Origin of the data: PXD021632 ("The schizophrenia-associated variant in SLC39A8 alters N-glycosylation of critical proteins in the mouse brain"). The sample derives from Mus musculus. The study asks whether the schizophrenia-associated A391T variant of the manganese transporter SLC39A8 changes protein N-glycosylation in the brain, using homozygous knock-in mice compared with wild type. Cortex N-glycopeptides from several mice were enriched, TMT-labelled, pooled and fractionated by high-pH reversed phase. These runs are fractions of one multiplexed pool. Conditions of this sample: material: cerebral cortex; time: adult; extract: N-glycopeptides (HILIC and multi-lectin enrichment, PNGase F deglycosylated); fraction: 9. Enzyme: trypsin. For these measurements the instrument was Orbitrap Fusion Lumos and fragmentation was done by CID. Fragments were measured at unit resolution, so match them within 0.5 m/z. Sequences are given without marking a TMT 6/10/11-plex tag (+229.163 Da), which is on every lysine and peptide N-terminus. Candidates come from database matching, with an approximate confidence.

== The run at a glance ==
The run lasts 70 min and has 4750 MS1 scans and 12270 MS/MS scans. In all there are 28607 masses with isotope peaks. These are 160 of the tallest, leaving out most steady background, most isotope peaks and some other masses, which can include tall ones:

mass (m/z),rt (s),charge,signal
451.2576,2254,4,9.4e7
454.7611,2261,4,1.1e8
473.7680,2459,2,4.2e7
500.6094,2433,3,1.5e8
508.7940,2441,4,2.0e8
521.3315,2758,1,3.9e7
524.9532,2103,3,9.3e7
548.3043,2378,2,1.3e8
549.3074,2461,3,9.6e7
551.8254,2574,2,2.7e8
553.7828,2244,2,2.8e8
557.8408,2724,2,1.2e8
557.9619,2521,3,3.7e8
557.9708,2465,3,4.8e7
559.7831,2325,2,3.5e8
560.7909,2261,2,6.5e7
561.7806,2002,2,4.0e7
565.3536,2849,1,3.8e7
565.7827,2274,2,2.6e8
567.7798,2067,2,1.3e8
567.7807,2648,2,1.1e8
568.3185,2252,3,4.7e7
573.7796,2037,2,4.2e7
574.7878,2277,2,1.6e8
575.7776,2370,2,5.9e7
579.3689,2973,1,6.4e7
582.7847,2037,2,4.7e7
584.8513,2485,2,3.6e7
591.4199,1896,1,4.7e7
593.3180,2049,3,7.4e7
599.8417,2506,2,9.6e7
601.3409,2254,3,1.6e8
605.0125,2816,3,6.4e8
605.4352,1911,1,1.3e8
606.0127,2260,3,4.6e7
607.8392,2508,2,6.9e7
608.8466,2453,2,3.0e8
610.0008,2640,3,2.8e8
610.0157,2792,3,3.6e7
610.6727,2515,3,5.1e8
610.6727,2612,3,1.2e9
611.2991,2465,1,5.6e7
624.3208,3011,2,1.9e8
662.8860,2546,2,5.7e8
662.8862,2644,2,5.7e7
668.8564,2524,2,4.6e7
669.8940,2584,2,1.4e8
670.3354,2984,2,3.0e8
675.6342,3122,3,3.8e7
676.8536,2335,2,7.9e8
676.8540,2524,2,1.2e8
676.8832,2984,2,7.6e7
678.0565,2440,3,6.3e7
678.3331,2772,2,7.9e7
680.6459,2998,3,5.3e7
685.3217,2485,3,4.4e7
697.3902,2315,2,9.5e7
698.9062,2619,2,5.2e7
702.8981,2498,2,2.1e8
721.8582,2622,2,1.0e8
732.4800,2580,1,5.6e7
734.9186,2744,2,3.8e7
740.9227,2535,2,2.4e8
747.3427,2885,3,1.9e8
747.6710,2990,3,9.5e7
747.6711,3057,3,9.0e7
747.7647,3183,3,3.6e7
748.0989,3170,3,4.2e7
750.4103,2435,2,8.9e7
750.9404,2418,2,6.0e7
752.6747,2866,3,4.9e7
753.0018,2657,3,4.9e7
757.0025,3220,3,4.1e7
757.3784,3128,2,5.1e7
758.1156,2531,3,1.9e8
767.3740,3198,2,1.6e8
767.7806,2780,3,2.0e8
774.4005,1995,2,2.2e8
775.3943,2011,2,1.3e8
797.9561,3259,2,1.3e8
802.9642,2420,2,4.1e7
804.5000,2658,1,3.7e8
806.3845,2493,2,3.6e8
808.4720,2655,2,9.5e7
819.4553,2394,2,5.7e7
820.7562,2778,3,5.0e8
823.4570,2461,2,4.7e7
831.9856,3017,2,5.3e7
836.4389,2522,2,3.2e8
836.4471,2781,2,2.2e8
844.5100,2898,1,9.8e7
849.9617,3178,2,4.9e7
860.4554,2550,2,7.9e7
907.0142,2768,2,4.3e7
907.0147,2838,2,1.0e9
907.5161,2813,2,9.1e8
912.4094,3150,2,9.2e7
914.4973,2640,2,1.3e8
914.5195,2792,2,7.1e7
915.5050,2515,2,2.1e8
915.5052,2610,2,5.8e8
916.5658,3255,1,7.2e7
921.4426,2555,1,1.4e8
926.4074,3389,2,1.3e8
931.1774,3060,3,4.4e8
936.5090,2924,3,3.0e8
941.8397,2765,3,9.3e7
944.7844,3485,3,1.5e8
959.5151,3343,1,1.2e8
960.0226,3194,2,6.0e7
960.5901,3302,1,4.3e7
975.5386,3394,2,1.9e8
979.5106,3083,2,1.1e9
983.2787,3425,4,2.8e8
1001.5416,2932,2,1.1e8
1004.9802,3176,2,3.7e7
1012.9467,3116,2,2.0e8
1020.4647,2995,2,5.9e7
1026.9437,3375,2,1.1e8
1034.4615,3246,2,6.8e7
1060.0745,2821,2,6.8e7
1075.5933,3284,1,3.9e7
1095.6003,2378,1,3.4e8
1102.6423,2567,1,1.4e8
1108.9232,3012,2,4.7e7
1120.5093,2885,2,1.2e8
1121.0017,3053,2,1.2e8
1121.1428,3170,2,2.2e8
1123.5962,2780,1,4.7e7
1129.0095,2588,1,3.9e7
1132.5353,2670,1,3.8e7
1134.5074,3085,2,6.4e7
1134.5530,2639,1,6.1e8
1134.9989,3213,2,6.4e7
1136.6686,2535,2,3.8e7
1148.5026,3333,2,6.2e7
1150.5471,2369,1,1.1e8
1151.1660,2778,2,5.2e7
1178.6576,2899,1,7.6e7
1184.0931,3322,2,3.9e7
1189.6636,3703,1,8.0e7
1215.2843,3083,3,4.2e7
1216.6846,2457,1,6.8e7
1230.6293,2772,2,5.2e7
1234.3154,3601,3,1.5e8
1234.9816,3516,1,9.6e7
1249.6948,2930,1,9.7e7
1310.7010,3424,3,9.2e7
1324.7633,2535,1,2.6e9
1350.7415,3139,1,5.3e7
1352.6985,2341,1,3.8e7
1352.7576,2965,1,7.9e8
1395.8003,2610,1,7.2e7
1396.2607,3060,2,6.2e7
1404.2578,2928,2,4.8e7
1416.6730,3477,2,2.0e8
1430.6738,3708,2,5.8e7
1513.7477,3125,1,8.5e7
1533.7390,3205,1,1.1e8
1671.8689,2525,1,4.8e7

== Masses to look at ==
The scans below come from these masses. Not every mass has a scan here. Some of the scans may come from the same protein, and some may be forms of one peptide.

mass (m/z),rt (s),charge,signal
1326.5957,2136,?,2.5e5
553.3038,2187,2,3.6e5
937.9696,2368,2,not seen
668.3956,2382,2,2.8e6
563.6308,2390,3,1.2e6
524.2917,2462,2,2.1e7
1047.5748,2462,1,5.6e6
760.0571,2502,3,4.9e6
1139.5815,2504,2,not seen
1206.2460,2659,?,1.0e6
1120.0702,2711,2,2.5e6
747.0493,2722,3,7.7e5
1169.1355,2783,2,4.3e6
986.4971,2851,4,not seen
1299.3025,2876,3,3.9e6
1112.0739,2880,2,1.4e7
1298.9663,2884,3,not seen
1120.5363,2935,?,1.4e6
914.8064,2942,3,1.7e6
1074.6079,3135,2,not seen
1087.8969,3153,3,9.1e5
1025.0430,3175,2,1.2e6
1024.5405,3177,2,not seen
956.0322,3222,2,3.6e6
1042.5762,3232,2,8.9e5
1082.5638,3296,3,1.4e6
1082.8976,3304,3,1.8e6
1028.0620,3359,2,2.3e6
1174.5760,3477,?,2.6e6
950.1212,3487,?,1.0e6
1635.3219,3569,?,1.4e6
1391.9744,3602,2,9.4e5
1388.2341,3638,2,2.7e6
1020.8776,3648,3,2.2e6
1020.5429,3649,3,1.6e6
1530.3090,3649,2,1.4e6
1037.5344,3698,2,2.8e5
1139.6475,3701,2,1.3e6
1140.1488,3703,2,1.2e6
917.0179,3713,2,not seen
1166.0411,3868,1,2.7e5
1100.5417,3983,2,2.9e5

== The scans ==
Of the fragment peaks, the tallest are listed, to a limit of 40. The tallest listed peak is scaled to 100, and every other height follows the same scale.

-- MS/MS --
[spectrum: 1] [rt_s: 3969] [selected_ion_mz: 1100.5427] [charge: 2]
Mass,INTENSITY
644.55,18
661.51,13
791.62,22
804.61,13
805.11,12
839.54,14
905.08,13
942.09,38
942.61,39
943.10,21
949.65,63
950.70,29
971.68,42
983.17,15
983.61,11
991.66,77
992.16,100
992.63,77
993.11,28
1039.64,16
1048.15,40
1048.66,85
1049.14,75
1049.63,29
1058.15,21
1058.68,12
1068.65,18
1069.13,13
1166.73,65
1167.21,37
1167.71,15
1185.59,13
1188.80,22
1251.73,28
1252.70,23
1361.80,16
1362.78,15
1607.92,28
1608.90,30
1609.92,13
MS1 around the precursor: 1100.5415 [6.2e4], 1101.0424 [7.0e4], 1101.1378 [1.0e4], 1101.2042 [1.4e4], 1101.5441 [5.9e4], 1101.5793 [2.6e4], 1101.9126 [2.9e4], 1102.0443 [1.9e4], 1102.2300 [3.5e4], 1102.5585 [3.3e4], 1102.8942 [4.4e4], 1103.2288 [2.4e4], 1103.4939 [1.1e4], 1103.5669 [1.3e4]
Rank 1: DIWFGTPEGEFVSMGVIS
Match confidence: fairly confident, 90%
Explained peaks: {"b3": 644.55, "b4": 791.62, "y8": 839.54, "b6": 949.65, "b6 iso1": 950.70, "y12": 1251.73, "y12 iso1": 1252.70, "b10": 1361.80, "b10 iso1": 1362.78, "b12": 1607.92, "b12 iso1": 1608.90}

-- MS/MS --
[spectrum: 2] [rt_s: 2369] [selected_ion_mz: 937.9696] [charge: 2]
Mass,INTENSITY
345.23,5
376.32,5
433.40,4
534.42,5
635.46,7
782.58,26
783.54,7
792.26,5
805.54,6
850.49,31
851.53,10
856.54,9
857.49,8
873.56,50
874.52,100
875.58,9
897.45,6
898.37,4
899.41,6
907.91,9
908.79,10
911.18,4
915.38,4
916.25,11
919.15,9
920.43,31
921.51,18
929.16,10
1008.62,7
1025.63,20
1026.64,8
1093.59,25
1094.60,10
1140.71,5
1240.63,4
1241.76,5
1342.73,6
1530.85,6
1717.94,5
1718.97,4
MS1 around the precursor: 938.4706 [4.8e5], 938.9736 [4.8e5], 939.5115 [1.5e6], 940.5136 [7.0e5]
Rank 1: N(+0.98)STTTDQN(+0.98)FTSAK
Match confidence: confident, 98%
Explained peaks: {"b1": 345.23, "y1": 376.32, "y3": 534.42, "y4": 635.46, "y5": 782.58, "y5 iso1": 783.54, "b6": 850.49, "b6 iso1": 851.53, "y6": 897.45, "precursor-18^2+": 929.16, "y7-17": 1008.62, "y7": 1025.63, "y7 iso1": 1026.64, "b8": 1093.59, "b8 iso1": 1094.60, "y8": 1140.71, "b9": 1240.63, "y9": 1241.76, "y10": 1342.73, "y12": 1530.85}

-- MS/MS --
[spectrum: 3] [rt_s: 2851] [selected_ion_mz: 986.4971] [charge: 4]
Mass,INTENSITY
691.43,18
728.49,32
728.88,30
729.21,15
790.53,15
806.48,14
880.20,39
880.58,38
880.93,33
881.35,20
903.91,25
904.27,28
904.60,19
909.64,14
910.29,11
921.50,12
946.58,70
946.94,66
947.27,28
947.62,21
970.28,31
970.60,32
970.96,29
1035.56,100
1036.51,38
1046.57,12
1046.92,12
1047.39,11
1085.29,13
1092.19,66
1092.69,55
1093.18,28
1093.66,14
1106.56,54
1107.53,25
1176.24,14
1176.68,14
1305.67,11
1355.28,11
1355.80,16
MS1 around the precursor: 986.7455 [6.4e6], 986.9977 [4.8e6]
Rank 1: KIGYWNEDDKFVPAATDAQAGGDN(+0.98)SSVQN(+0.98)R
Match confidence: tentative, 60%
Runners-up: KIGYWNEDDKFVPAATDAQAGGDN(+0.98)SSVQ(+0.98)NR - doubtful, 25%; KIGYWNEDDKFVPAATDAQAGGDNSSVQ(+0.98)N(+0.98)R - doubtful, 5%
The site of the modification is ambiguous.
Explained peaks under the best match: {"y6": 691.43, "b9^2+": 790.53, "y7": 806.48, "y18^2+": 880.93, "y8": 921.50, "y25^3+ or b19^3+": 946.58, "b20^3+": 970.60, "y10": 1035.56, "y10 iso1": 1036.51, "b23^3+": 1046.92, "b24^3+": 1085.29, "b12^2+": 1092.19, "y11": 1106.56, "y11 iso1": 1107.53, "b14^2+ or b27^3+": 1176.24, "y13": 1305.67, "b18^2+": 1355.28}

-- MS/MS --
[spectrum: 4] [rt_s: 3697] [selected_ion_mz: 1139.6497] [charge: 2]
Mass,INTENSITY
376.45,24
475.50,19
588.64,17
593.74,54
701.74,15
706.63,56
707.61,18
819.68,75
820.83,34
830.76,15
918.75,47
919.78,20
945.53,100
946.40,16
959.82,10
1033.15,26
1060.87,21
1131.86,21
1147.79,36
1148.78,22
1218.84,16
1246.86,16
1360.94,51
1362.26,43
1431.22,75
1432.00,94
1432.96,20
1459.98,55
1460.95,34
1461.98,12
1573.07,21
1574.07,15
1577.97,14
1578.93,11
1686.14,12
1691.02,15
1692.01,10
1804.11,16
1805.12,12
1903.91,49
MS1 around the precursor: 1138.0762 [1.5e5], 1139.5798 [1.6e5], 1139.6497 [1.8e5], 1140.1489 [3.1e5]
Rank 1: FSELIVNN(+0.98)ATEELLVK
Match confidence: fairly confident, 90%
Runners-up: FSELIVN(+0.98)NATEELLVK - doubtful, 10%
The site of the modification is ambiguous.
Explained peaks under the best match: {"y1": 376.45, "y2": 475.50, "y3": 588.64, "y4": 701.74, "b4": 706.63, "b4 iso1": 707.61, "b5": 819.68, "b5 iso1": 820.83, "y5": 830.76, "b6": 918.75, "b6 iso1": 919.78, "y6": 959.82, "y7": 1060.87, "y8": 1131.86, "b8": 1147.79, "b8 iso1": 1148.78, "b9": 1218.84, "y9": 1246.86, "y10": 1360.94, "y11": 1459.98, "y11 iso1": 1460.95, "y12": 1573.07, "y12 iso1": 1574.07, "b12": 1577.97, "b12 iso1": 1578.93, "y13": 1686.14, "b13": 1691.02, "b13 iso1": 1692.01, "b14": 1804.11, "b14 iso1": 1805.12}

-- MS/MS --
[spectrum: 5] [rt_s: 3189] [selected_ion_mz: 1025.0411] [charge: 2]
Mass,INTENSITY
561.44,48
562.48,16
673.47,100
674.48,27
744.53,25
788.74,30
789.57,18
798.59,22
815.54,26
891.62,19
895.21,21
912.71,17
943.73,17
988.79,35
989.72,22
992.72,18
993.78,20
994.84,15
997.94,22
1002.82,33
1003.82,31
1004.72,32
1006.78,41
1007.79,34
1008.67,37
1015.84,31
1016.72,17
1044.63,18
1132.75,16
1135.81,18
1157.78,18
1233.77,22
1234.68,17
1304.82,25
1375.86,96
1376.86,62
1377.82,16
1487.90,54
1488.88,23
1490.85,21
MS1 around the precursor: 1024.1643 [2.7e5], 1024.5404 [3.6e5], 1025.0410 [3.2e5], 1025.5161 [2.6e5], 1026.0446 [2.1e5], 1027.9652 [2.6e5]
Rank 1: SLQDAATQLNTN(+0.98)LSSVR as its M+1 isotope
Match confidence: tentative, 40%
Runners-up: none of these - tentative, 60%
Explained peaks: {"y5": 561.44, "y5 iso1": 562.48, "b4": 673.47, "b4 iso1": 674.48, "b5": 744.53, "b6-17": 798.59, "b6": 815.54, "y8": 891.62, "y9": 1004.72, "precursor-18^2+": 1015.84, "b8": 1044.63, "y10": 1132.75, "b9": 1157.78, "y11": 1233.77, "y11 iso1": 1234.68, "y12": 1304.82, "y13": 1375.86, "y13 iso1": 1376.86, "b12": 1487.90, "b12 iso1": 1488.88, "y14": 1490.85}

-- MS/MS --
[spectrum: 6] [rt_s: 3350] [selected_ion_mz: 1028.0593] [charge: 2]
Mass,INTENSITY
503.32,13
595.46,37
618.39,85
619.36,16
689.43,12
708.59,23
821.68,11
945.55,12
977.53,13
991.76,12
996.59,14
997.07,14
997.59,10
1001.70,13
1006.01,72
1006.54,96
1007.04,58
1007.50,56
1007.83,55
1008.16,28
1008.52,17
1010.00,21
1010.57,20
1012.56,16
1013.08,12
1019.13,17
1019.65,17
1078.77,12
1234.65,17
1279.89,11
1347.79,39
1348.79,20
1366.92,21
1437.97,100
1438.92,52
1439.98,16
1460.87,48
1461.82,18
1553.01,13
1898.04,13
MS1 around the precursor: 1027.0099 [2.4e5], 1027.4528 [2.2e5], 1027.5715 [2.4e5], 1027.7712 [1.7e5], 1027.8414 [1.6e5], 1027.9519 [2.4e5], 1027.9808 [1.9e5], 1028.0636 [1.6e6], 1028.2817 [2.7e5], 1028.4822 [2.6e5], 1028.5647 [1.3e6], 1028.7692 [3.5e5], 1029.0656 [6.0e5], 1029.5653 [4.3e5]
Rank 1: GSEN(+0.98)ASSNSGLLLPLPLR
Match confidence: confident, 99%
Explained peaks: {"b3": 503.32, "y5": 595.46, "b4": 618.39, "b4 iso1": 619.36, "b5": 689.43, "y6": 708.59, "y7": 821.68, "b8": 977.53, "y9": 991.76, "precursor-18^2+": 1019.13, "y10": 1078.77, "b11": 1234.65, "y12": 1279.89, "b12": 1347.79, "b12 iso1": 1348.79, "y13": 1366.92, "y14": 1437.97, "y14 iso1": 1438.92, "b13": 1460.87, "b13 iso1": 1461.82, "y15": 1553.01}

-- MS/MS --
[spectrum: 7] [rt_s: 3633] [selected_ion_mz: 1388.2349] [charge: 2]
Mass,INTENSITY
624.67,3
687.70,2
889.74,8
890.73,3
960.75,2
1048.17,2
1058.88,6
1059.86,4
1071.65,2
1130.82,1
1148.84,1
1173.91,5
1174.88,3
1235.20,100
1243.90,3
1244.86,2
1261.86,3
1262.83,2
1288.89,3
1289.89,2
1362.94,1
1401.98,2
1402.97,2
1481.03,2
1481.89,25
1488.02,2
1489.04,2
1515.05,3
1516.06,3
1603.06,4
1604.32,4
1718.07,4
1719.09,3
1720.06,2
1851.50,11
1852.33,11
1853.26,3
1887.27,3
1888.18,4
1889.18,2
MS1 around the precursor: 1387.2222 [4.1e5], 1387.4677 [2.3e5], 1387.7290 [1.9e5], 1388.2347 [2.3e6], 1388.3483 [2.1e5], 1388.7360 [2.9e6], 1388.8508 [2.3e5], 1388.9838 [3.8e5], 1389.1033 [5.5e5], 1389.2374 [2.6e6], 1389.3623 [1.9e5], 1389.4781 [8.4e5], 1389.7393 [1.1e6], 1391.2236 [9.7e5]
Rank 1: LNTESN(+0.98)ASTLLLDN(+0.98)STFVTFK
Match confidence: leaning, 75%
Runners-up: LN(+0.98)TESNASTLLLDN(+0.98)STFVTFK - doubtful, 20%
The site of the modification is ambiguous.
Explained peaks under the best match: {"y3": 624.67, "b4": 687.70, "b6": 889.74, "b6 iso1": 890.73, "b7": 960.75, "y7": 1058.88, "y7 iso1": 1059.86, "b9-18": 1130.82, "b9": 1148.84, "y8": 1173.91, "y8 iso1": 1174.88, "b10-18": 1243.90, "b10": 1261.86, "b10 iso1": 1262.83, "y9": 1288.89, "y9 iso1": 1289.89, "y10": 1401.98, "y10 iso1": 1402.97, "b12": 1488.02, "b12 iso1": 1489.04, "y11": 1515.05, "y11 iso1": 1516.06, "b13": 1603.06, "b14": 1718.07, "b14 iso1": 1719.09, "y15": 1887.27, "b16-18": 1888.18}

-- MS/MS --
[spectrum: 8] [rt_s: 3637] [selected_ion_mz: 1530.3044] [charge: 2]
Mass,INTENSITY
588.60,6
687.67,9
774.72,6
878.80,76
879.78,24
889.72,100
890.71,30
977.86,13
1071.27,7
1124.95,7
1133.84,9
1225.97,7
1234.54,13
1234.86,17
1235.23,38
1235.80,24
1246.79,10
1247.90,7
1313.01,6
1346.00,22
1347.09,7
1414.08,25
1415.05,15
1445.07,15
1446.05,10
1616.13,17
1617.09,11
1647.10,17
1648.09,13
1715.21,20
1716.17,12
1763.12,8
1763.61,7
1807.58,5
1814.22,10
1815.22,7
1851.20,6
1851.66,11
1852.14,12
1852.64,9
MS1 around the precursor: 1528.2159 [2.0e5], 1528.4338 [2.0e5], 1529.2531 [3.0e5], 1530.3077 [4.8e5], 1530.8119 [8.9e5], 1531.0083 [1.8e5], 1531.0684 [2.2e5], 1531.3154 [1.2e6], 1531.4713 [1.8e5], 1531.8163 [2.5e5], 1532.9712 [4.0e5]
Rank 1: EQTVSDPFLVVSN(+0.98)TSTFVPYEIK
Match confidence: confident, 98%
Explained peaks: {"b3": 588.60, "b4": 687.67, "b5": 774.72, "y5": 878.80, "y5 iso1": 879.78, "b6": 889.72, "b6 iso1": 890.71, "y6": 977.86, "y7": 1124.95, "b8": 1133.84, "y8": 1225.97, "b9": 1246.79, "b9 iso1": 1247.90, "y9": 1313.01, "b10": 1346.00, "b10 iso1": 1347.09, "y10": 1414.08, "y10 iso1": 1415.05, "b11": 1445.07, "b11 iso1": 1446.05, "y12": 1616.13, "y12 iso1": 1617.09, "b13": 1647.10, "b13 iso1": 1648.09, "y13": 1715.21, "y13 iso1": 1716.17, "y14": 1814.22, "y14 iso1": 1815.22}

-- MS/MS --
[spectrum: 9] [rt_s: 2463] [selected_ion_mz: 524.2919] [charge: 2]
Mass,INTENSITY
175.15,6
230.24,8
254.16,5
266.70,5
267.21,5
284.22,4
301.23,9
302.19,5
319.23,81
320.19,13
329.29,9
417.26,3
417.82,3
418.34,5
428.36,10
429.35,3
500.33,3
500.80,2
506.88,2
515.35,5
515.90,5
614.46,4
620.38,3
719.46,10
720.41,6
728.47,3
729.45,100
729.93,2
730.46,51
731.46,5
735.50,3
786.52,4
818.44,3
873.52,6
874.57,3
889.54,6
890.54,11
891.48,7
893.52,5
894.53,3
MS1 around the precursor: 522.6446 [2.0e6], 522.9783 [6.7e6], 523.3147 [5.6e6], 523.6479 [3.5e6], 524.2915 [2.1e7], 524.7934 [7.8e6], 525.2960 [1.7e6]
Rank 1: VVWN(+0.98)GSR
Match confidence: confident, 99%
Explained peaks: {"y1": 175.15, "a1 or y3-18": 301.23, "y3": 319.23, "b1": 329.29, "y4-17": 417.26, "b2": 428.36, "b2 iso1": 429.35, "precursor-18^2+": 515.35, "b3": 614.46, "y5": 620.38, "y6": 719.46, "y6 iso1": 720.41, "b4": 729.45, "b5": 786.52, "b6": 873.52, "b6 iso1": 874.57}

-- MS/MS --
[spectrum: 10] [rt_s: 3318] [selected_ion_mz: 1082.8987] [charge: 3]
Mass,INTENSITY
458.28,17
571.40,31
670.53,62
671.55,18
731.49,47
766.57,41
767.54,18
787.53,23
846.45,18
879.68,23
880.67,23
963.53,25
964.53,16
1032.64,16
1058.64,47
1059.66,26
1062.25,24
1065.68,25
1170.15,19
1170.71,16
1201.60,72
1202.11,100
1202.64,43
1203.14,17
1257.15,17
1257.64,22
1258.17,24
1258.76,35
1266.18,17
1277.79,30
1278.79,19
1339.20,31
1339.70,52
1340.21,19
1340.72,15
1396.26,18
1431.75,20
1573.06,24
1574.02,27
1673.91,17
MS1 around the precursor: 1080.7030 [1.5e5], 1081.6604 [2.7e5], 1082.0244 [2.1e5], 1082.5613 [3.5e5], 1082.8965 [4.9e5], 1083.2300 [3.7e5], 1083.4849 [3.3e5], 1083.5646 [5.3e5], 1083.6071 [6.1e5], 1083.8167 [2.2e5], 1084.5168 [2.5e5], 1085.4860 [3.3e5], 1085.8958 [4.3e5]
Rank 1: ESGLN(+0.98)MTLPEENQPVVFNHIYNIK as its M+1 isotope
Match confidence: tentative, 50%
Runners-up: ESGLN(+0.98)MTLPEENQPVVFN(+0.98)HIYNIK - doubtful, 10%; ESGLN(+0.98)MTLPEENQPVVFNHIYN(+0.98)IK - doubtful, 10%; none of these - doubtful, 30%
Explained peaks under the best match: {"b5": 731.49, "y4": 766.57, "y4 iso1": 767.54, "y5": 879.68, "b7": 963.53, "b7 iso1": 964.53, "b17^2+ or b8-18": 1058.64, "y19^2+": 1258.17, "y8": 1277.79, "y8 iso1": 1278.79, "b11": 1431.75, "y11": 1573.06, "y11 iso1": 1574.02, "b13": 1673.91}

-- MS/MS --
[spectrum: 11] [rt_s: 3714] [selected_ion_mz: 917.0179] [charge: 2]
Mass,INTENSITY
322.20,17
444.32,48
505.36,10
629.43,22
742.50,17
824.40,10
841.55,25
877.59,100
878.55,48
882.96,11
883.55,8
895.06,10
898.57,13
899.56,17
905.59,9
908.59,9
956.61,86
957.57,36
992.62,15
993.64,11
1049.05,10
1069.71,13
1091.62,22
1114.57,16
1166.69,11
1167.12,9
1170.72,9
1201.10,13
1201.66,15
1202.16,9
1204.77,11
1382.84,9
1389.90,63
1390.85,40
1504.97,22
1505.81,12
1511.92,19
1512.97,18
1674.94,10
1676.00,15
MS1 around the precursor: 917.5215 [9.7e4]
Rank 1: VDGQLVN(+0.98)LTLVEFR
Match confidence: confident, 99%
Explained peaks: {"y2": 322.20, "b2": 444.32, "b4": 629.43, "b5": 742.50, "b6-17": 824.40, "b6": 841.55, "y7": 877.59, "y7 iso1": 878.55, "b7": 956.61, "b7 iso1": 957.57, "y8": 992.62, "y8 iso1": 993.64, "b8": 1069.71, "y9": 1091.62, "b9": 1170.72, "y10": 1204.77, "b11": 1382.84, "y12": 1389.90, "y12 iso1": 1390.85, "y13": 1504.97, "y13 iso1": 1505.81, "b12": 1511.92, "b12 iso1": 1512.97}

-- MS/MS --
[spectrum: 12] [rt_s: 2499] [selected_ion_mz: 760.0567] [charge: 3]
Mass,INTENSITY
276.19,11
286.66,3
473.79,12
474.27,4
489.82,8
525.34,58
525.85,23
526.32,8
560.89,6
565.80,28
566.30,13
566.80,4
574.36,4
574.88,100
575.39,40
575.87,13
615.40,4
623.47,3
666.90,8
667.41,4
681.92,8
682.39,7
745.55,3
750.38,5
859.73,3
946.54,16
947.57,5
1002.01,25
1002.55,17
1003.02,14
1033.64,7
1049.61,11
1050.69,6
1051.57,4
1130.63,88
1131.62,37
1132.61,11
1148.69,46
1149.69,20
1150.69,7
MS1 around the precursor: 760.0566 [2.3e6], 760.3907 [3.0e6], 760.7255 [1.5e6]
Rank 1: RAN(+0.98)ASTFAVPSPVSNSADTR
Match confidence: fairly confident, 85%
Runners-up: none of these - doubtful, 15%
Explained peaks: {"y2": 276.19, "b3^2+": 286.66, "y9^2+": 473.79, "b7^2+": 489.82, "b8^2+": 525.34, "y11^2+": 565.80, "b9^2+": 574.88, "b10^2+": 623.47, "b11^2+": 666.90, "y7": 750.38, "y9": 946.54, "y9 iso1": 947.57, "b18^2+": 1002.01, "y10": 1033.64, "b8": 1049.61, "b8 iso1": 1050.69, "y11": 1130.63, "y11 iso1": 1131.62, "b9": 1148.69, "b9 iso1": 1149.69}

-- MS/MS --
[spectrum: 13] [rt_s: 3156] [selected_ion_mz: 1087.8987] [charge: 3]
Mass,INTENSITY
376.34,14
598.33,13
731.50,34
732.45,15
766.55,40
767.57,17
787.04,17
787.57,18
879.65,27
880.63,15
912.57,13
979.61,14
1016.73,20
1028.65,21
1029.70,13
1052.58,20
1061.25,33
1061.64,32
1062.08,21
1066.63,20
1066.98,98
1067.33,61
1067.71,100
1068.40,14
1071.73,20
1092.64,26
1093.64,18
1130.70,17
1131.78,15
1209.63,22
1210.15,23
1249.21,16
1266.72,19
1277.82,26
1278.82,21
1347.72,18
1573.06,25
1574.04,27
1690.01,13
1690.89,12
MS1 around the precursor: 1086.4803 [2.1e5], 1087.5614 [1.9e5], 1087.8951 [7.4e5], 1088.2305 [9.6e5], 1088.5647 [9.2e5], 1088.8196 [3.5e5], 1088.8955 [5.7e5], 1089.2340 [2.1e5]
Rank 1: ESGLN(+0.98)M(+15.99)TLPEENQPVVFNHIYNIK
Match confidence: leaning, 80%
Runners-up: none of these - doubtful, 20%
Explained peaks: {"y1": 376.34, "b4-18": 598.33, "b5": 731.50, "b5 iso1": 732.45, "y4": 766.55, "y4 iso1": 767.57, "y11^2+": 787.04, "y5": 879.65, "y5 iso1": 880.63, "b7": 979.61, "y6": 1016.73, "b17^2+": 1066.98, "b8": 1092.64, "b8 iso1": 1093.64, "y7": 1130.70, "y7 iso1": 1131.78, "y8": 1277.82, "y8 iso1": 1278.82, "y11": 1573.06, "y11 iso1": 1574.04, "b13": 1690.01, "b13 iso1": 1690.89}

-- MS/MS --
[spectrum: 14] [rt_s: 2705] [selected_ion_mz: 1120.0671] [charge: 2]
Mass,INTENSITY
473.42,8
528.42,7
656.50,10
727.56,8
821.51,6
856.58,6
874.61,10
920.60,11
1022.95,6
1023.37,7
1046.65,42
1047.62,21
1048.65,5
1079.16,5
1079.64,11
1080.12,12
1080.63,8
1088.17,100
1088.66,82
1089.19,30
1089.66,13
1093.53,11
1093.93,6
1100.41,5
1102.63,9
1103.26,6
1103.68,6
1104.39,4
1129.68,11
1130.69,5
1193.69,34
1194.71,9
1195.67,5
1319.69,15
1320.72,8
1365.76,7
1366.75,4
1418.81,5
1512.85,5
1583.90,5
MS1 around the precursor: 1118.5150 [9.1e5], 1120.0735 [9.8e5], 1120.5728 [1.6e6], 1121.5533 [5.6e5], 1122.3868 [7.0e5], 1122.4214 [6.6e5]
Rank 1: NAIQAFGN(+0.98)GTDVNM(+15.99)SPK
Match confidence: confident, 98%
Explained peaks: {"y2": 473.42, "b3": 528.42, "b4": 656.50, "b5": 727.56, "y5": 821.51, "b6-18": 856.58, "b6": 874.61, "y6": 920.60, "b8": 1046.65, "b8 iso1": 1047.62, "b9": 1103.68, "y9": 1193.69, "y9 iso1": 1194.71, "b11": 1319.69, "b11 iso1": 1320.72, "y11": 1365.76, "y11 iso1": 1366.75, "b12": 1418.81, "y12": 1512.85, "y13": 1583.90}

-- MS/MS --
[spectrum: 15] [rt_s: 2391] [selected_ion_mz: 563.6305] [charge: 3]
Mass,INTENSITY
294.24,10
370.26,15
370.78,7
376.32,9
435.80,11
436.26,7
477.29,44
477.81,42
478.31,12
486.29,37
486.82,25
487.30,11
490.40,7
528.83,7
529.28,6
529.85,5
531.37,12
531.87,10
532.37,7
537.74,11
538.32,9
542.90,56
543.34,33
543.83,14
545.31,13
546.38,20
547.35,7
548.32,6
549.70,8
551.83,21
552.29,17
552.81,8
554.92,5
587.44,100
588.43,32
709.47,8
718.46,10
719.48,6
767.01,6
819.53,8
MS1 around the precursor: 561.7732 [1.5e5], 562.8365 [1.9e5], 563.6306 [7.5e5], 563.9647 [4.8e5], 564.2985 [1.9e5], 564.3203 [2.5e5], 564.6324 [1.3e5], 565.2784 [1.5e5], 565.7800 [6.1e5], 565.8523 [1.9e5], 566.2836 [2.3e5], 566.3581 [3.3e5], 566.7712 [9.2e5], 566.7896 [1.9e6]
Rank 1: SVAHN(+0.98)MTMPNK
Match confidence: fairly confident, 95%
Explained peaks: {"y3^2+": 294.24, "b5^2+": 370.26, "y1": 376.32, "b6^2+": 435.80, "b7-18^2+": 477.29, "b7^2+": 486.29, "y2": 490.40, "b8-18^2+": 542.90, "b8^2+": 551.83, "y3": 587.44, "y3 iso1": 588.43, "y4": 718.46, "y4 iso1": 719.48, "y5": 819.53}

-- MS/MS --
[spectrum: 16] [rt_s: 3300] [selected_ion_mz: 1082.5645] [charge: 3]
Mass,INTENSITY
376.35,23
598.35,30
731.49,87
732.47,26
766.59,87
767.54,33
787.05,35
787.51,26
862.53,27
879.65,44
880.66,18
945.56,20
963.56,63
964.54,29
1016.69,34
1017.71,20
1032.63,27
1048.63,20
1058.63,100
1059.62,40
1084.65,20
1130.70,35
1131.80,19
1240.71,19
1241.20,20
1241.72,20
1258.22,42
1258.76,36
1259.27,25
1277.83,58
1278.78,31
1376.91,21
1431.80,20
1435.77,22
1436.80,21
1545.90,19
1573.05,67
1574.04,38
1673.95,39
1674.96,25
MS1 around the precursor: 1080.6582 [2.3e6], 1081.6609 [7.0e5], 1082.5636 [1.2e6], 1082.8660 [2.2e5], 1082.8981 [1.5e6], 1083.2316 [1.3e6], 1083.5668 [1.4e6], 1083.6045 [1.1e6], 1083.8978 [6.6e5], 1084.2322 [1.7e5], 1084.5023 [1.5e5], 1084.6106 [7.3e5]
Rank 1: ESGLN(+0.98)MTLPEENQPVVFNHIYNIK
Match confidence: fairly confident, 95%
Explained peaks: {"y1": 376.35, "b4-18": 598.35, "b5": 731.49, "b5 iso1": 732.47, "y4": 766.59, "y4 iso1": 767.54, "y11^2+": 787.05, "b6": 862.53, "y5": 879.65, "y5 iso1": 880.66, "b7-18": 945.56, "b7": 963.56, "b7 iso1": 964.54, "y6": 1016.69, "y6 iso1": 1017.71, "a8": 1048.63, "b17^2+ or b8-18": 1058.63, "y7": 1130.70, "y7 iso1": 1131.80, "b20^2+": 1240.71, "y19^2+": 1258.22, "y8": 1277.83, "y8 iso1": 1278.78, "y9": 1376.91, "b11": 1431.80, "b23^2+": 1435.77, "b12": 1545.90, "y11": 1573.05, "y11 iso1": 1574.04, "b13": 1673.95, "b13 iso1": 1674.96}

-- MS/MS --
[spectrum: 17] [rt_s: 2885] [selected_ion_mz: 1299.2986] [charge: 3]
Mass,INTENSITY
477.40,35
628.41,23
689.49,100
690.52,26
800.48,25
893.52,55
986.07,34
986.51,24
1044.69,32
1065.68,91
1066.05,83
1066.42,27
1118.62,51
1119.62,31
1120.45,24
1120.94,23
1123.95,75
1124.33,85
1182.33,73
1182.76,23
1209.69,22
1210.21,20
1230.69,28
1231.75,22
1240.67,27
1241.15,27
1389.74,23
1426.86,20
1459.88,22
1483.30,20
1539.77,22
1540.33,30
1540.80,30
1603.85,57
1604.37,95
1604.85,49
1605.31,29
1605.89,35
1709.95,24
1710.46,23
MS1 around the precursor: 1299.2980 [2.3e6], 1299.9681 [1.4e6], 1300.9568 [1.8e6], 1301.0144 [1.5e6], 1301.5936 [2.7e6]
Rank 1: VSPDHQPQPQYVSYN(+0.98)QSSYTQWNLQPDTK as its M+1 isotope
Match confidence: tentative, 40%
Runners-up: VSPDHQPQPQ(+0.98)YVSYN(+0.98)QSSYTQWNLQPDTK - doubtful, 15%; VSPDHQPQPQYVSYN(+0.98)Q(+0.98)SSYTQWNLQPDTK - doubtful, 10%; VSPDHQPQPQ(+0.98)YVSYNQSSYTQWNLQPDTK as its M+1 isotope - doubtful, 5%; none of these - doubtful, 30%
Explained peaks under the best match: {"y2": 477.40, "b4": 628.41, "y4": 689.49, "y4 iso1": 690.52, "y5-17": 800.48, "b6": 893.52, "b15^2+": 986.07, "y7": 1044.69, "b8": 1118.62, "b8 iso1": 1119.62, "b19-18^2+": 1209.69, "y8": 1230.69, "y8 iso1": 1231.75, "y10": 1459.88, "b23^2+": 1483.30, "b24^2+": 1539.77, "b25^2+": 1603.85, "y12": 1709.95}

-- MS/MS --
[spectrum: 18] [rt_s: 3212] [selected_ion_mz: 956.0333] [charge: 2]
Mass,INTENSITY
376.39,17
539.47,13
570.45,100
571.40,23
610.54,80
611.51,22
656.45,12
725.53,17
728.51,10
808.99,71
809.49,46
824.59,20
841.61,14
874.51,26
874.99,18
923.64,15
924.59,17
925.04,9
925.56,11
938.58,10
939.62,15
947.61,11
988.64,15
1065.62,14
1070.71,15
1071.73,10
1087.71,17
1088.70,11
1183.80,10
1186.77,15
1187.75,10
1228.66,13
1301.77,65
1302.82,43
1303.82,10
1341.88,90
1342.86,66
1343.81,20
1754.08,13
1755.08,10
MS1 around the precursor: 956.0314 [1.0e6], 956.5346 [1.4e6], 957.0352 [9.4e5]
Rank 1: AGPN(+0.98)GTLFVVDAYK
Match confidence: confident, 98%
Explained peaks: {"y1": 376.39, "y2": 539.47, "b4": 570.45, "b4 iso1": 571.40, "y3": 610.54, "y3 iso1": 611.51, "y4": 725.53, "b6": 728.51, "y5": 824.59, "b7": 841.61, "y6": 923.64, "b8": 988.64, "y7": 1070.71, "y7 iso1": 1071.73, "b9": 1087.71, "b9 iso1": 1088.70, "y8": 1183.80, "b10": 1186.77, "b10 iso1": 1187.75, "b11": 1301.77, "b11 iso1": 1302.82, "y10": 1341.88, "y10 iso1": 1342.86}

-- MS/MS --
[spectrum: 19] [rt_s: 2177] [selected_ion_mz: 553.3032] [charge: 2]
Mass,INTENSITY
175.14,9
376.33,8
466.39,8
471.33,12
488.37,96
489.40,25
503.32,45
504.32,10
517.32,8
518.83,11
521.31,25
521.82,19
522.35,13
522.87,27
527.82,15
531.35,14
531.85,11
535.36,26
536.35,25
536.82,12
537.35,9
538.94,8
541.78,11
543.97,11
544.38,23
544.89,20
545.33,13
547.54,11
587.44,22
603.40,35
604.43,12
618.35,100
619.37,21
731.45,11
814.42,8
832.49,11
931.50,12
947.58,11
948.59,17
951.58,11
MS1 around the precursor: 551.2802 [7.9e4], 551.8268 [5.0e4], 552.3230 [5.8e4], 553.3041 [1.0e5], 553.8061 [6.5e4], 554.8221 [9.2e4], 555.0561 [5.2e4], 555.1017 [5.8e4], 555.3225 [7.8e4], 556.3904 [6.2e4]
Rank 1: GTDN(+0.98)ITVR
Match confidence: confident, 99%
Explained peaks: {"y1": 175.14, "b7^2+": 466.39, "y4-17": 471.33, "y4": 488.37, "y4 iso1": 489.40, "b3": 503.32, "b3 iso1": 504.32, "precursor-18^2+": 544.38, "y5": 603.40, "y5 iso1": 604.43, "b4": 618.35, "b4 iso1": 619.37, "b5": 731.45, "b6-18": 814.42, "b6": 832.49, "b7": 931.50}

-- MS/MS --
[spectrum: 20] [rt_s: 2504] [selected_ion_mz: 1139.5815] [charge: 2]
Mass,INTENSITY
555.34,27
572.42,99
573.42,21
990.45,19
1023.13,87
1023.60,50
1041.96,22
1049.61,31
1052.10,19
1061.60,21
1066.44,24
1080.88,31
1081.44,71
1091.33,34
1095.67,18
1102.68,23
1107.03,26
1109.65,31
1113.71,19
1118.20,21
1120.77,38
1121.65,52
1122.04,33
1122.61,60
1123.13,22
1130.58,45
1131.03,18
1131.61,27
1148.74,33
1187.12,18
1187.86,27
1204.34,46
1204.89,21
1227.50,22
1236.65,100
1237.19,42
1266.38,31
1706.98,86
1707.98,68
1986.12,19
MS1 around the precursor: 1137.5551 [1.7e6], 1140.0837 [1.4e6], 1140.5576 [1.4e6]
Same neutral mass as scan 12, in a different charge state and at about the same time. The peaks in common include that scan's b8, b9 and y11.
Rank 1: RAN(+0.98)ASTFAVPSPVSNSADTR
Match confidence: tentative, 60%
Runners-up: none of these - tentative, 40%
Explained peaks: {"b3-17": 555.34, "b3": 572.42, "b3 iso1": 573.42, "b8": 1049.61, "y11": 1130.58, "b9": 1148.74, "y17": 1706.98, "y17 iso1": 1707.98, "b18-17": 1986.12}

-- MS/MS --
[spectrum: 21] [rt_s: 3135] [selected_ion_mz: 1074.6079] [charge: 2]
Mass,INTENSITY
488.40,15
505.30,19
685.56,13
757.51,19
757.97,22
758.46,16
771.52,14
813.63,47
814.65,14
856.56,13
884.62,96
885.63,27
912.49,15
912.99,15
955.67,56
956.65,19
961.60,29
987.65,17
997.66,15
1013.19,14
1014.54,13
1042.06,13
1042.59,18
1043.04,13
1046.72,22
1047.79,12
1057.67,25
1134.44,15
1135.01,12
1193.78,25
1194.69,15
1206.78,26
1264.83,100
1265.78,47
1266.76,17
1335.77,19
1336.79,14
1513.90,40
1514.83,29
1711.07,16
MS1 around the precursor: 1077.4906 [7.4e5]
Rank 1: IQTLQAPPDIAPAN(+0.98)VTLR
Match confidence: leaning, 75%
Runners-up: none of these - doubtful, 25%
Explained peaks: {"y4": 488.40, "b4": 685.56, "y7": 771.52, "b5": 813.63, "b5 iso1": 814.65, "a6": 856.56, "b6": 884.62, "b6 iso1": 885.63, "y9": 955.67, "y9 iso1": 956.65, "b9": 1193.78, "b9 iso1": 1194.69, "y12": 1264.83, "y12 iso1": 1265.78, "y13": 1335.77, "y13 iso1": 1336.79}

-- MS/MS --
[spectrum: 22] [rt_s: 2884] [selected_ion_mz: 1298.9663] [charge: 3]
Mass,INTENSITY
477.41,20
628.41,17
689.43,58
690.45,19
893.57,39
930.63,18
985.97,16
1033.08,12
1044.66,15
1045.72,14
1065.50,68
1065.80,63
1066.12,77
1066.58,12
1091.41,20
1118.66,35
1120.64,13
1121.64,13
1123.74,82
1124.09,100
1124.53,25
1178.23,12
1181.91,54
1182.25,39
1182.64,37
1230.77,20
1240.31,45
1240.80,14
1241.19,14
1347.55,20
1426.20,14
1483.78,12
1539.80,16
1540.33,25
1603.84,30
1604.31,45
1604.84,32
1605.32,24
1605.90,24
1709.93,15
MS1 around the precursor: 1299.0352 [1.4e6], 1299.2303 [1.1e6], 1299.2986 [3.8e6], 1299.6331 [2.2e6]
Rank 1: VSPDHQPQPQYVSYN(+0.98)QSSYTQWNLQPDTK
Match confidence: tentative, 55%
Runners-up: VSPDHQPQPQ(+0.98)YVSYNQSSYTQWNLQPDTK - doubtful, 15%; VSPDHQPQ(+0.98)PQYVSYNQSSYTQWNLQPDTK - doubtful, 5%; none of these - doubtful, 25%
The site of the modification is ambiguous.
Explained peaks under the best match: {"y2": 477.41, "b4": 628.41, "y4": 689.43, "y4 iso1": 690.45, "b6": 893.57, "y6": 930.63, "b15^2+": 985.97, "y7": 1044.66, "b8": 1118.66, "y8": 1230.77, "b22^2+": 1426.20, "b24^2+": 1539.80, "b25^2+": 1603.84, "y12": 1709.93}

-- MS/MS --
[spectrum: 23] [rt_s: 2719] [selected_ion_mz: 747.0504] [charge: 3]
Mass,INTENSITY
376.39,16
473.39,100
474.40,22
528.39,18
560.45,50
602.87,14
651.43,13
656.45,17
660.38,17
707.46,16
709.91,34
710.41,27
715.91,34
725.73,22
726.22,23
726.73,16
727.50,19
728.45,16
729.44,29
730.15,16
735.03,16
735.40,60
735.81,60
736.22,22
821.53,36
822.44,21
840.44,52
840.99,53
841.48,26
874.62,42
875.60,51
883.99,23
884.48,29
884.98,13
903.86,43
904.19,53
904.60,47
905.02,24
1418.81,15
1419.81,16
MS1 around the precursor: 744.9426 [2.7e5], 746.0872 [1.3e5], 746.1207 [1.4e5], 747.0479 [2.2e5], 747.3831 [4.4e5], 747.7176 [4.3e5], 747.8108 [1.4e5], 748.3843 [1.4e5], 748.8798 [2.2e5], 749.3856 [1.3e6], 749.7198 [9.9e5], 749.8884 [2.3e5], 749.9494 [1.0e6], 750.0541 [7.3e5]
Same neutral mass as scan 14, in a different charge state and at about the same time. Shared peaks include scan 14's b3, b4, b5, b6, b12, y2 and y5.
Rank 1: NAIQAFGN(+0.98)GTDVNM(+15.99)SPK
Match confidence: fairly confident, 90%
Explained peaks: {"y1": 376.39, "y2": 473.39, "y2 iso1": 474.40, "b3": 528.39, "y3": 560.45, "b10^2+": 602.87, "b11-18^2+": 651.43, "b4": 656.45, "b11^2+": 660.38, "y4": 707.46, "b12^2+": 709.91, "b5": 727.50, "y5": 821.53, "y5 iso1": 822.44, "b14^2+": 840.44, "b6": 874.62, "b15^2+": 883.99, "y15-18^2+": 904.19, "b12": 1418.81, "b12 iso1": 1419.81}

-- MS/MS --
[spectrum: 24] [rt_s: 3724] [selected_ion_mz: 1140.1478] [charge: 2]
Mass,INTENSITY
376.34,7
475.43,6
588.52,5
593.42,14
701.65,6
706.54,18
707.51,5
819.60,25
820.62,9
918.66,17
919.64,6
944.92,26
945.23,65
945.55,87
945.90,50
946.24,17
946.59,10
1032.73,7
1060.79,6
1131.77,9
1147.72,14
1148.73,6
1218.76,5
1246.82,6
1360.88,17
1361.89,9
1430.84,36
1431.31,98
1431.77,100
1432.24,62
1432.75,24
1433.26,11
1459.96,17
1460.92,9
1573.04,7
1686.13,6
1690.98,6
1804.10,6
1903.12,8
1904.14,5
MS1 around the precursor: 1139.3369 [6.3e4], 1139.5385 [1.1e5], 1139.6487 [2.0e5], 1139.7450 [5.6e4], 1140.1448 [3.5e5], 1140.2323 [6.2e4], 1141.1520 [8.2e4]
Rank 1: FSELIVNN(+0.98)ATEELLVK as its M+1 isotope
Match confidence: fairly confident, 90%
Explained peaks: {"y1": 376.34, "y2": 475.43, "y3": 588.52, "b3": 593.42, "y4": 701.65, "b4": 706.54, "b4 iso1": 707.51, "b5": 819.60, "b5 iso1": 820.62, "b6": 918.66, "b6 iso1": 919.64, "b7": 1032.73, "y7": 1060.79, "y8": 1131.77, "b8": 1147.72, "b8 iso1": 1148.73, "b9": 1218.76, "y9": 1246.82, "y10": 1360.88, "y10 iso1": 1361.89, "b11-18": 1430.84, "b11-17": 1431.77, "y11": 1459.96, "y11 iso1": 1460.92, "y12": 1573.04, "y13": 1686.13, "b13": 1690.98, "b14": 1804.10, "b15": 1903.12, "b15 iso1": 1904.14}

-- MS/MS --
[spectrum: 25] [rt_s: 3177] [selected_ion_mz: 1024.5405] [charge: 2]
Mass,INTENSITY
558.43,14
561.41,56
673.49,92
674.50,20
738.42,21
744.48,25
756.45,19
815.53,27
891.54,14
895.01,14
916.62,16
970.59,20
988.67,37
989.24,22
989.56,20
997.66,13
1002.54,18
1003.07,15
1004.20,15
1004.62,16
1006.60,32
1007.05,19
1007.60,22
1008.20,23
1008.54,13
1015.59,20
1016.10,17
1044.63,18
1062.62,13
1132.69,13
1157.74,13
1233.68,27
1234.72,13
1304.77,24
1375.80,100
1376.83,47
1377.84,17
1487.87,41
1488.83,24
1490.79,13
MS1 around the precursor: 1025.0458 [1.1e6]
Rank 1: SLQDAATQLNTN(+0.98)LSSVR
Match confidence: confident, 98%
Explained peaks: {"b3": 558.43, "y5": 561.41, "b4": 673.49, "b4 iso1": 674.50, "b5": 744.48, "b6": 815.53, "y8": 891.54, "b7": 916.62, "y9": 1004.62, "precursor-18^2+": 1015.59, "b8": 1044.63, "y10": 1132.69, "b9": 1157.74, "y11": 1233.68, "y11 iso1": 1234.72, "y12": 1304.77, "y13": 1375.80, "y13 iso1": 1376.83, "b12": 1487.87, "b12 iso1": 1488.83, "y14": 1490.79}

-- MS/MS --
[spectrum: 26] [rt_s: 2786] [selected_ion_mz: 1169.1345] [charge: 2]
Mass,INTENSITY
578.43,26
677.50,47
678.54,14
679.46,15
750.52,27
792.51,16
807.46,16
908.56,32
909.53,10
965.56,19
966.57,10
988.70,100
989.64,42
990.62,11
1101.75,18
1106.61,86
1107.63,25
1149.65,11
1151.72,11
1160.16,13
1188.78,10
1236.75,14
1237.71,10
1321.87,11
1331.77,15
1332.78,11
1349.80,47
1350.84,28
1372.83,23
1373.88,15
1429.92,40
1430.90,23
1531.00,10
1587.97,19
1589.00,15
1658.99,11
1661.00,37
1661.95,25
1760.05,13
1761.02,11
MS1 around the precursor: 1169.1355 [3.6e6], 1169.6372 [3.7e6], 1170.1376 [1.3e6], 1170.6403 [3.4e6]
Rank 1: AYNTAGTGPSSLPVN(+0.98)VTTK
Match confidence: confident, 99%
Explained peaks: {"b3 or y3": 578.43, "y4": 677.50, "y4 iso1": 678.54, "b4": 679.46, "b5": 750.52, "y5": 792.51, "b6": 807.46, "b7": 908.56, "b7 iso1": 909.53, "b8": 965.56, "b8 iso1": 966.57, "y7": 988.70, "y7 iso1": 989.64, "y8": 1101.75, "b10": 1149.65, "precursor-18^2+": 1160.16, "y9": 1188.78, "b11": 1236.75, "b11 iso1": 1237.71, "b12-18": 1331.77, "b12": 1349.80, "b12 iso1": 1350.84, "y11": 1372.83, "y11 iso1": 1373.88, "y12": 1429.92, "y12 iso1": 1430.90, "y13": 1531.00, "y14": 1587.97, "y14 iso1": 1589.00, "y15": 1658.99, "b15": 1661.00, "b15 iso1": 1661.95, "y16": 1760.05, "y16 iso1": 1761.02}

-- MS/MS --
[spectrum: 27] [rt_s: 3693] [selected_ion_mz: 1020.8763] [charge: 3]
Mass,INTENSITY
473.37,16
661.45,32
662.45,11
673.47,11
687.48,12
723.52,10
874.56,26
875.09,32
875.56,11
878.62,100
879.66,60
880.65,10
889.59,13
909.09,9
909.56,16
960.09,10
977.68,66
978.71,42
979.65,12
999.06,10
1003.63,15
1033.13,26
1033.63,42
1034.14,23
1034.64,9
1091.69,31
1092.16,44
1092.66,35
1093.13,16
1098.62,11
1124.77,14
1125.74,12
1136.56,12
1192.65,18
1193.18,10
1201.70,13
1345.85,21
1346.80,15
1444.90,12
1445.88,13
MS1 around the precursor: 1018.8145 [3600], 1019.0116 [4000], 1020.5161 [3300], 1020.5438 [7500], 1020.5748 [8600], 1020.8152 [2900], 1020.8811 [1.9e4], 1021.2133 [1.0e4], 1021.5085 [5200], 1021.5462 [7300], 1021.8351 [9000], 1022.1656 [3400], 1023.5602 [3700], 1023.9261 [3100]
Rank 1: EQTVSDPFLVVSN(+0.98)TSTFVPYEIK as its M+1 isotope
Match confidence: fairly confident, 85%
Runners-up: none of these - doubtful, 15%
Explained peaks: {"b10^2+": 673.47, "b4": 687.48, "b14^2+": 874.56, "y5": 878.62, "y5 iso1": 879.66, "b6": 889.59, "b15-18^2+": 909.09, "y6": 977.68, "y6 iso1": 978.71, "b17-18^2+": 1033.13, "b18^2+": 1091.69, "y7": 1124.77, "y7 iso1": 1125.74, "b10": 1345.85, "b10 iso1": 1346.80, "b11": 1444.90, "b11 iso1": 1445.88}

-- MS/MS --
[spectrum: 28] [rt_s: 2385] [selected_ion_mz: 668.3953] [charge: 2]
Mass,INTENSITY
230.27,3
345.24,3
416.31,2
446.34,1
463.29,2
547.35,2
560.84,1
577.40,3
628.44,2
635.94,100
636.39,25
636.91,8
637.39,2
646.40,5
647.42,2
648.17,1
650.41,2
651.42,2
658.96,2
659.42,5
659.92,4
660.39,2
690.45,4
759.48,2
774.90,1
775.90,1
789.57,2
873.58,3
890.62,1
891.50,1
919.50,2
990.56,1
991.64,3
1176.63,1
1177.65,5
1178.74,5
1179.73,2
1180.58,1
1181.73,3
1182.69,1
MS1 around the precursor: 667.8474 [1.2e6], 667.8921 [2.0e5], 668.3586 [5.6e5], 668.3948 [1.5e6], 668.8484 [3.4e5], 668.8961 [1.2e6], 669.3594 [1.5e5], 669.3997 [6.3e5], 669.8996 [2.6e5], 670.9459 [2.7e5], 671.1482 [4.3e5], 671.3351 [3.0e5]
Rank 1: N(+0.98)TTVLNSK
Match confidence: fairly confident, 90%
Explained peaks: {"b1": 345.24, "b3": 547.35, "y3": 577.40, "b4-18": 628.44, "b4": 646.40, "b4 iso1": 647.42, "precursor-18^2+": 659.42, "y4": 690.45, "b5": 759.48, "y5": 789.57, "y7": 991.64}

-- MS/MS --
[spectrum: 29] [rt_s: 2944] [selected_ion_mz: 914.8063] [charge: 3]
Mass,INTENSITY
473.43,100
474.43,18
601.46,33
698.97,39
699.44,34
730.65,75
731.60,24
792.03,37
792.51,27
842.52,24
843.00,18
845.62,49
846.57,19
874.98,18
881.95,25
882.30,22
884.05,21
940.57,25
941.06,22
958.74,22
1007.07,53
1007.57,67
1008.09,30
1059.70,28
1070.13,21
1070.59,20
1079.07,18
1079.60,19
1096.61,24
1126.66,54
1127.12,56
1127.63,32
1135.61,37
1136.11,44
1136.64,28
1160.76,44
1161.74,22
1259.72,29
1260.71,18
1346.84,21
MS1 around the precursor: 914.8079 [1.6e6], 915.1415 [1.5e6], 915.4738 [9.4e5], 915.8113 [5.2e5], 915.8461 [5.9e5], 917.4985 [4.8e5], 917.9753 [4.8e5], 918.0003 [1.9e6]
Rank 1: ADANPPATEYHWTTLN(+0.98)GSLPK
Match confidence: confident, 99%
Explained peaks: {"y2": 473.43, "y2 iso1": 474.43, "b4": 601.46, "b11^2+": 698.97, "y5": 730.65, "y5 iso1": 731.60, "b12^2+": 792.03, "b13^2+": 842.52, "y6": 845.62, "y6 iso1": 846.57, "b14-18^2+": 884.05, "b15-18^2+ or y7-18": 940.57, "y7": 958.74, "b16^2+": 1007.07, "y8": 1059.70, "b18-18^2+": 1070.13, "b18^2+": 1079.07, "b9": 1096.61, "b19-18^2+": 1126.66, "b19^2+": 1135.61, "y9": 1160.76, "y9 iso1": 1161.74, "b10": 1259.72, "b10 iso1": 1260.71, "y10": 1346.84}

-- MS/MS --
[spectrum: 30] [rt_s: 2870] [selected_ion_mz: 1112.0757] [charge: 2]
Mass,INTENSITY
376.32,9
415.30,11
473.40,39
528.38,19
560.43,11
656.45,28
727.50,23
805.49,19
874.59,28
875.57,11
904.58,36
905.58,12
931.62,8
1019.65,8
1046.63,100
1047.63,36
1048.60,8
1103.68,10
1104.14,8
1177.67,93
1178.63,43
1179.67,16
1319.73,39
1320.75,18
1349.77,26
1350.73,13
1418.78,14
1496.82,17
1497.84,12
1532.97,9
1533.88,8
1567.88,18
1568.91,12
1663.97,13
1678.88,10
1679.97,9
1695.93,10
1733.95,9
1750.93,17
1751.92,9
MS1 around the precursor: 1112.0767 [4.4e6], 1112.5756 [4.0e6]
Against scan 14, the neutral mass is about 15.98 Da lighter. Recurring here: scan 14's b3, b4, b5, b6, b8, b11, b12 and y2. Shifted by that mass: scan 14's y5 to 805.49, y6 to 904.58, y9 to 1177.67, y11 to 1349.77, y12 to 1496.82.
Rank 1: NAIQAFGN(+0.98)GTDVNMSPK
Match confidence: confident, 99%
Explained peaks: {"y1": 376.32, "b2": 415.30, "y2": 473.40, "b3": 528.38, "y3": 560.43, "b4": 656.45, "b5": 727.50, "y5": 805.49, "b6": 874.59, "b6 iso1": 875.57, "y6": 904.58, "y6 iso1": 905.58, "b7": 931.62, "y7": 1019.65, "b8": 1046.63, "b8 iso1": 1047.63, "y9": 1177.67, "y9 iso1": 1178.63, "b11": 1319.73, "b11 iso1": 1320.75, "y11": 1349.77, "y11 iso1": 1350.73, "b12": 1418.78, "y12": 1496.82, "y12 iso1": 1497.84, "b13": 1532.97, "b13 iso1": 1533.88, "y13": 1567.88, "y13 iso1": 1568.91, "b14": 1663.97, "y14-17": 1678.88, "y14-17 iso1": 1679.97, "y14": 1695.93, "b15-17": 1733.95, "b15": 1750.93, "b15 iso1": 1751.92}

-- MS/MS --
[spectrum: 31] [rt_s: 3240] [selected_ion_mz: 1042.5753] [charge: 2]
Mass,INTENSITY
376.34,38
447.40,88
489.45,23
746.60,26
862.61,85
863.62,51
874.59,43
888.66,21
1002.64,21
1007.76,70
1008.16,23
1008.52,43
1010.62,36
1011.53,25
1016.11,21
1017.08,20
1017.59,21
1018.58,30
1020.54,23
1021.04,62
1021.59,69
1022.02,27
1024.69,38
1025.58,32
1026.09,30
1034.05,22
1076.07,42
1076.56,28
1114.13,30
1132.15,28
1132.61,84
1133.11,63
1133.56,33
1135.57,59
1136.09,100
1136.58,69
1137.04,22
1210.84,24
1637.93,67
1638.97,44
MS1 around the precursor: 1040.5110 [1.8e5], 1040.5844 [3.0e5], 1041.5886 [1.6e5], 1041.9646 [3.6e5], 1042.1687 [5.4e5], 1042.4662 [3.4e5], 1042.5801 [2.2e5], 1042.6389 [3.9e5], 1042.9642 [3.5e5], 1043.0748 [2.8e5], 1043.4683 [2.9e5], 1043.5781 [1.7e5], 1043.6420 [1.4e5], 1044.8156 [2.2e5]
Rank 1: LSLSEN(+0.98)YTLSIAN(+0.98)AK
Match confidence: tentative, 40%
Runners-up: none of these - tentative, 60%
Explained peaks: {"y1": 376.34, "y2": 447.40, "y5": 746.60, "b6": 874.59, "b7-17": 1020.54, "y9": 1210.84, "b13": 1637.93, "b13 iso1": 1638.97}

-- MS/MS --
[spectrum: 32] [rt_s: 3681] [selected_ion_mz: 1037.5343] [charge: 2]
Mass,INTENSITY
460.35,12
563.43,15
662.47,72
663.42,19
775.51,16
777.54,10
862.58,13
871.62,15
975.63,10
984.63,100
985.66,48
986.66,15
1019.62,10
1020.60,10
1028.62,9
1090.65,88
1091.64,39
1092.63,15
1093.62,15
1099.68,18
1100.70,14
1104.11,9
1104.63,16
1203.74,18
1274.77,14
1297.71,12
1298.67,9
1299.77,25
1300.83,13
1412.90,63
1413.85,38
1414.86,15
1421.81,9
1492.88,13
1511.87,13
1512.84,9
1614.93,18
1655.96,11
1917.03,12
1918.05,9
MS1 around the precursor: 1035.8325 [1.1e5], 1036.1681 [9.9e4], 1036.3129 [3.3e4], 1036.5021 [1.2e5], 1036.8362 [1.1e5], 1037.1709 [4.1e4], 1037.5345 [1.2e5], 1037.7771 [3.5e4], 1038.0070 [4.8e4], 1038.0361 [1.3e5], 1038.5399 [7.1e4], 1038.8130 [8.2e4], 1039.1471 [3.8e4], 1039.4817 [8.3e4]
Rank 1: TESN(+0.98)LSIDIAFAYPFR
Match confidence: confident, 99%
Explained peaks: {"b2": 460.35, "b4": 662.47, "b4 iso1": 663.42, "b5": 775.51, "b6": 862.58, "y7": 871.62, "b7": 975.63, "y8": 984.63, "y8 iso1": 985.66, "precursor-18^2+": 1028.62, "b8": 1090.65, "b8 iso1": 1091.64, "y9": 1099.68, "y9 iso1": 1100.70, "b9": 1203.74, "b10": 1274.77, "y11": 1299.77, "y11 iso1": 1300.83, "y12": 1412.90, "y12 iso1": 1413.85, "b11": 1421.81, "b12": 1492.88, "y14": 1614.93, "b13": 1655.96}

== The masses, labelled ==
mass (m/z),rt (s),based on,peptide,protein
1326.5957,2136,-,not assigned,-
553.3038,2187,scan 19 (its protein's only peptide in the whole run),GTDN(+0.98)ITVR,Lsamp (rests on one peptide)
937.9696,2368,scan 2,N(+0.98)STTTDQN(+0.98)FTSAK,Cd47
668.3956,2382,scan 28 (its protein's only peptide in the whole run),N(+0.98)TTVLNSK,Adgrb1 (rests on one peptide)
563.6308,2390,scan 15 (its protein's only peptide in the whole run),SVAHN(+0.98)MTMPNK,Gabra1 (or a close relative) (rests on one peptide)
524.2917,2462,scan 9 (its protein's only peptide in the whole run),VVWN(+0.98)GSR,Scn1b (rests on one peptide)
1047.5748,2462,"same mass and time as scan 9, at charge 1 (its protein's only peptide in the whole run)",VVWN(+0.98)GSR,Scn1b (rests on one peptide)
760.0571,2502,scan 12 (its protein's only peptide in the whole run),RAN(+0.98)ASTFAVPSPVSNSADTR,Lamb2 (rests on one peptide)
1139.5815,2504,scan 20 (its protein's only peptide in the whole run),RAN(+0.98)ASTFAVPSPVSNSADTR (uncertain),"Lamb2, if the peptide is right (rests on one peptide)"
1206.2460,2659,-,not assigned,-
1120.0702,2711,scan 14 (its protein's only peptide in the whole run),NAIQAFGN(+0.98)GTDVNM(+15.99)SPK,Gfra2 (rests on one peptide)
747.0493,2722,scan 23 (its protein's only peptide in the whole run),NAIQAFGN(+0.98)GTDVNM(+15.99)SPK,Gfra2 (rests on one peptide)
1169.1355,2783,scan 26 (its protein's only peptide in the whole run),AYNTAGTGPSSLPVN(+0.98)VTTK,Cntn6 (rests on one peptide)
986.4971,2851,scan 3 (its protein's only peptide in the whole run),KIGYWNEDDKFVPAATDAQAGGDN(+0.98)SSVQN(+0.98)R (site uncertain),Gria1 (rests on one peptide)
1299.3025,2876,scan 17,VSPDHQPQPQYVSYN(+0.98)QSSYTQWNLQPDTK as its M+1 isotope (only a guess),"L1cam, if the peptide is right"
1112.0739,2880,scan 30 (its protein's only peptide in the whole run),NAIQAFGN(+0.98)GTDVNMSPK,Gfra2 (rests on one peptide)
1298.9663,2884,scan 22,VSPDHQPQPQYVSYN(+0.98)QSSYTQWNLQPDTK (uncertain),"L1cam, if the peptide is right"
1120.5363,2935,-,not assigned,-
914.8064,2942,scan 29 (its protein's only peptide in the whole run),ADANPPATEYHWTTLN(+0.98)GSLPK,Nectin1 (rests on one peptide)
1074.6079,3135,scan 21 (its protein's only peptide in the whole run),IQTLQAPPDIAPAN(+0.98)VTLR (uncertain),"Sdk2, if the peptide is right (rests on one peptide)"
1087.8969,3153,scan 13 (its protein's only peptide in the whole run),ESGLN(+0.98)M(+15.99)TLPEENQPVVFNHIYNIK (uncertain),"Tnc, if the peptide is right (rests on one peptide)"
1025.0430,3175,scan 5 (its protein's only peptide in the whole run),SLQDAATQLNTN(+0.98)LSSVR as its M+1 isotope (only a guess),"Prom1, if the peptide is right (rests on one peptide)"
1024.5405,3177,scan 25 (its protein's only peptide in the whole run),SLQDAATQLNTN(+0.98)LSSVR,Prom1 (rests on one peptide)
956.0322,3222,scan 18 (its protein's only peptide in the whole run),AGPN(+0.98)GTLFVVDAYK,Apmap (rests on one peptide)
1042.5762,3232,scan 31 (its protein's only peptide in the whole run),LSLSEN(+0.98)YTLSIAN(+0.98)AK (only a guess),"Alcam, if the peptide is right (rests on one peptide)"
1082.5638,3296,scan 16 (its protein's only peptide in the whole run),ESGLN(+0.98)MTLPEENQPVVFNHIYNIK,Tnc (rests on one peptide)
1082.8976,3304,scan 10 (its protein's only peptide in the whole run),ESGLN(+0.98)MTLPEENQPVVFNHIYNIK as its M+1 isotope (uncertain),"Tnc, if the peptide is right (rests on one peptide)"
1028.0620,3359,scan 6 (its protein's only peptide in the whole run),GSEN(+0.98)ASSNSGLLLPLPLR,Lrrc8b (rests on one peptide)
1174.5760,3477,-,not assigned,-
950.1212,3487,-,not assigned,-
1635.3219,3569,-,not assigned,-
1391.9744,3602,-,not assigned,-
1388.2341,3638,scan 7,LNTESN(+0.98)ASTLLLDN(+0.98)STFVTFK (site uncertain),Dpp10
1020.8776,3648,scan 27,EQTVSDPFLVVSN(+0.98)TSTFVPYEIK as its M+1 isotope,a variant or close relative of L1cam
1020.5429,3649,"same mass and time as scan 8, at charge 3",EQTVSDPFLVVSN(+0.98)TSTFVPYEIK,a variant or close relative of L1cam
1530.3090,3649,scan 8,EQTVSDPFLVVSN(+0.98)TSTFVPYEIK,a variant or close relative of L1cam
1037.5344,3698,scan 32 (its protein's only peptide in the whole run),TESN(+0.98)LSIDIAFAYPFR,Synpr (rests on one peptide)
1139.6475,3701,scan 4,FSELIVNN(+0.98)ATEELLVK (site uncertain),Psap
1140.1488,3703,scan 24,FSELIVNN(+0.98)ATEELLVK as its M+1 isotope,Psap
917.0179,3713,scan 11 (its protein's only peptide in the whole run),VDGQLVN(+0.98)LTLVEFR,Cntnap1 (rests on one peptide)
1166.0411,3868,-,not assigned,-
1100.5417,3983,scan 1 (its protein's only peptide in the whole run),DIWFGTPEGEFVSMGVIS,Mdh1 (rests on one peptide)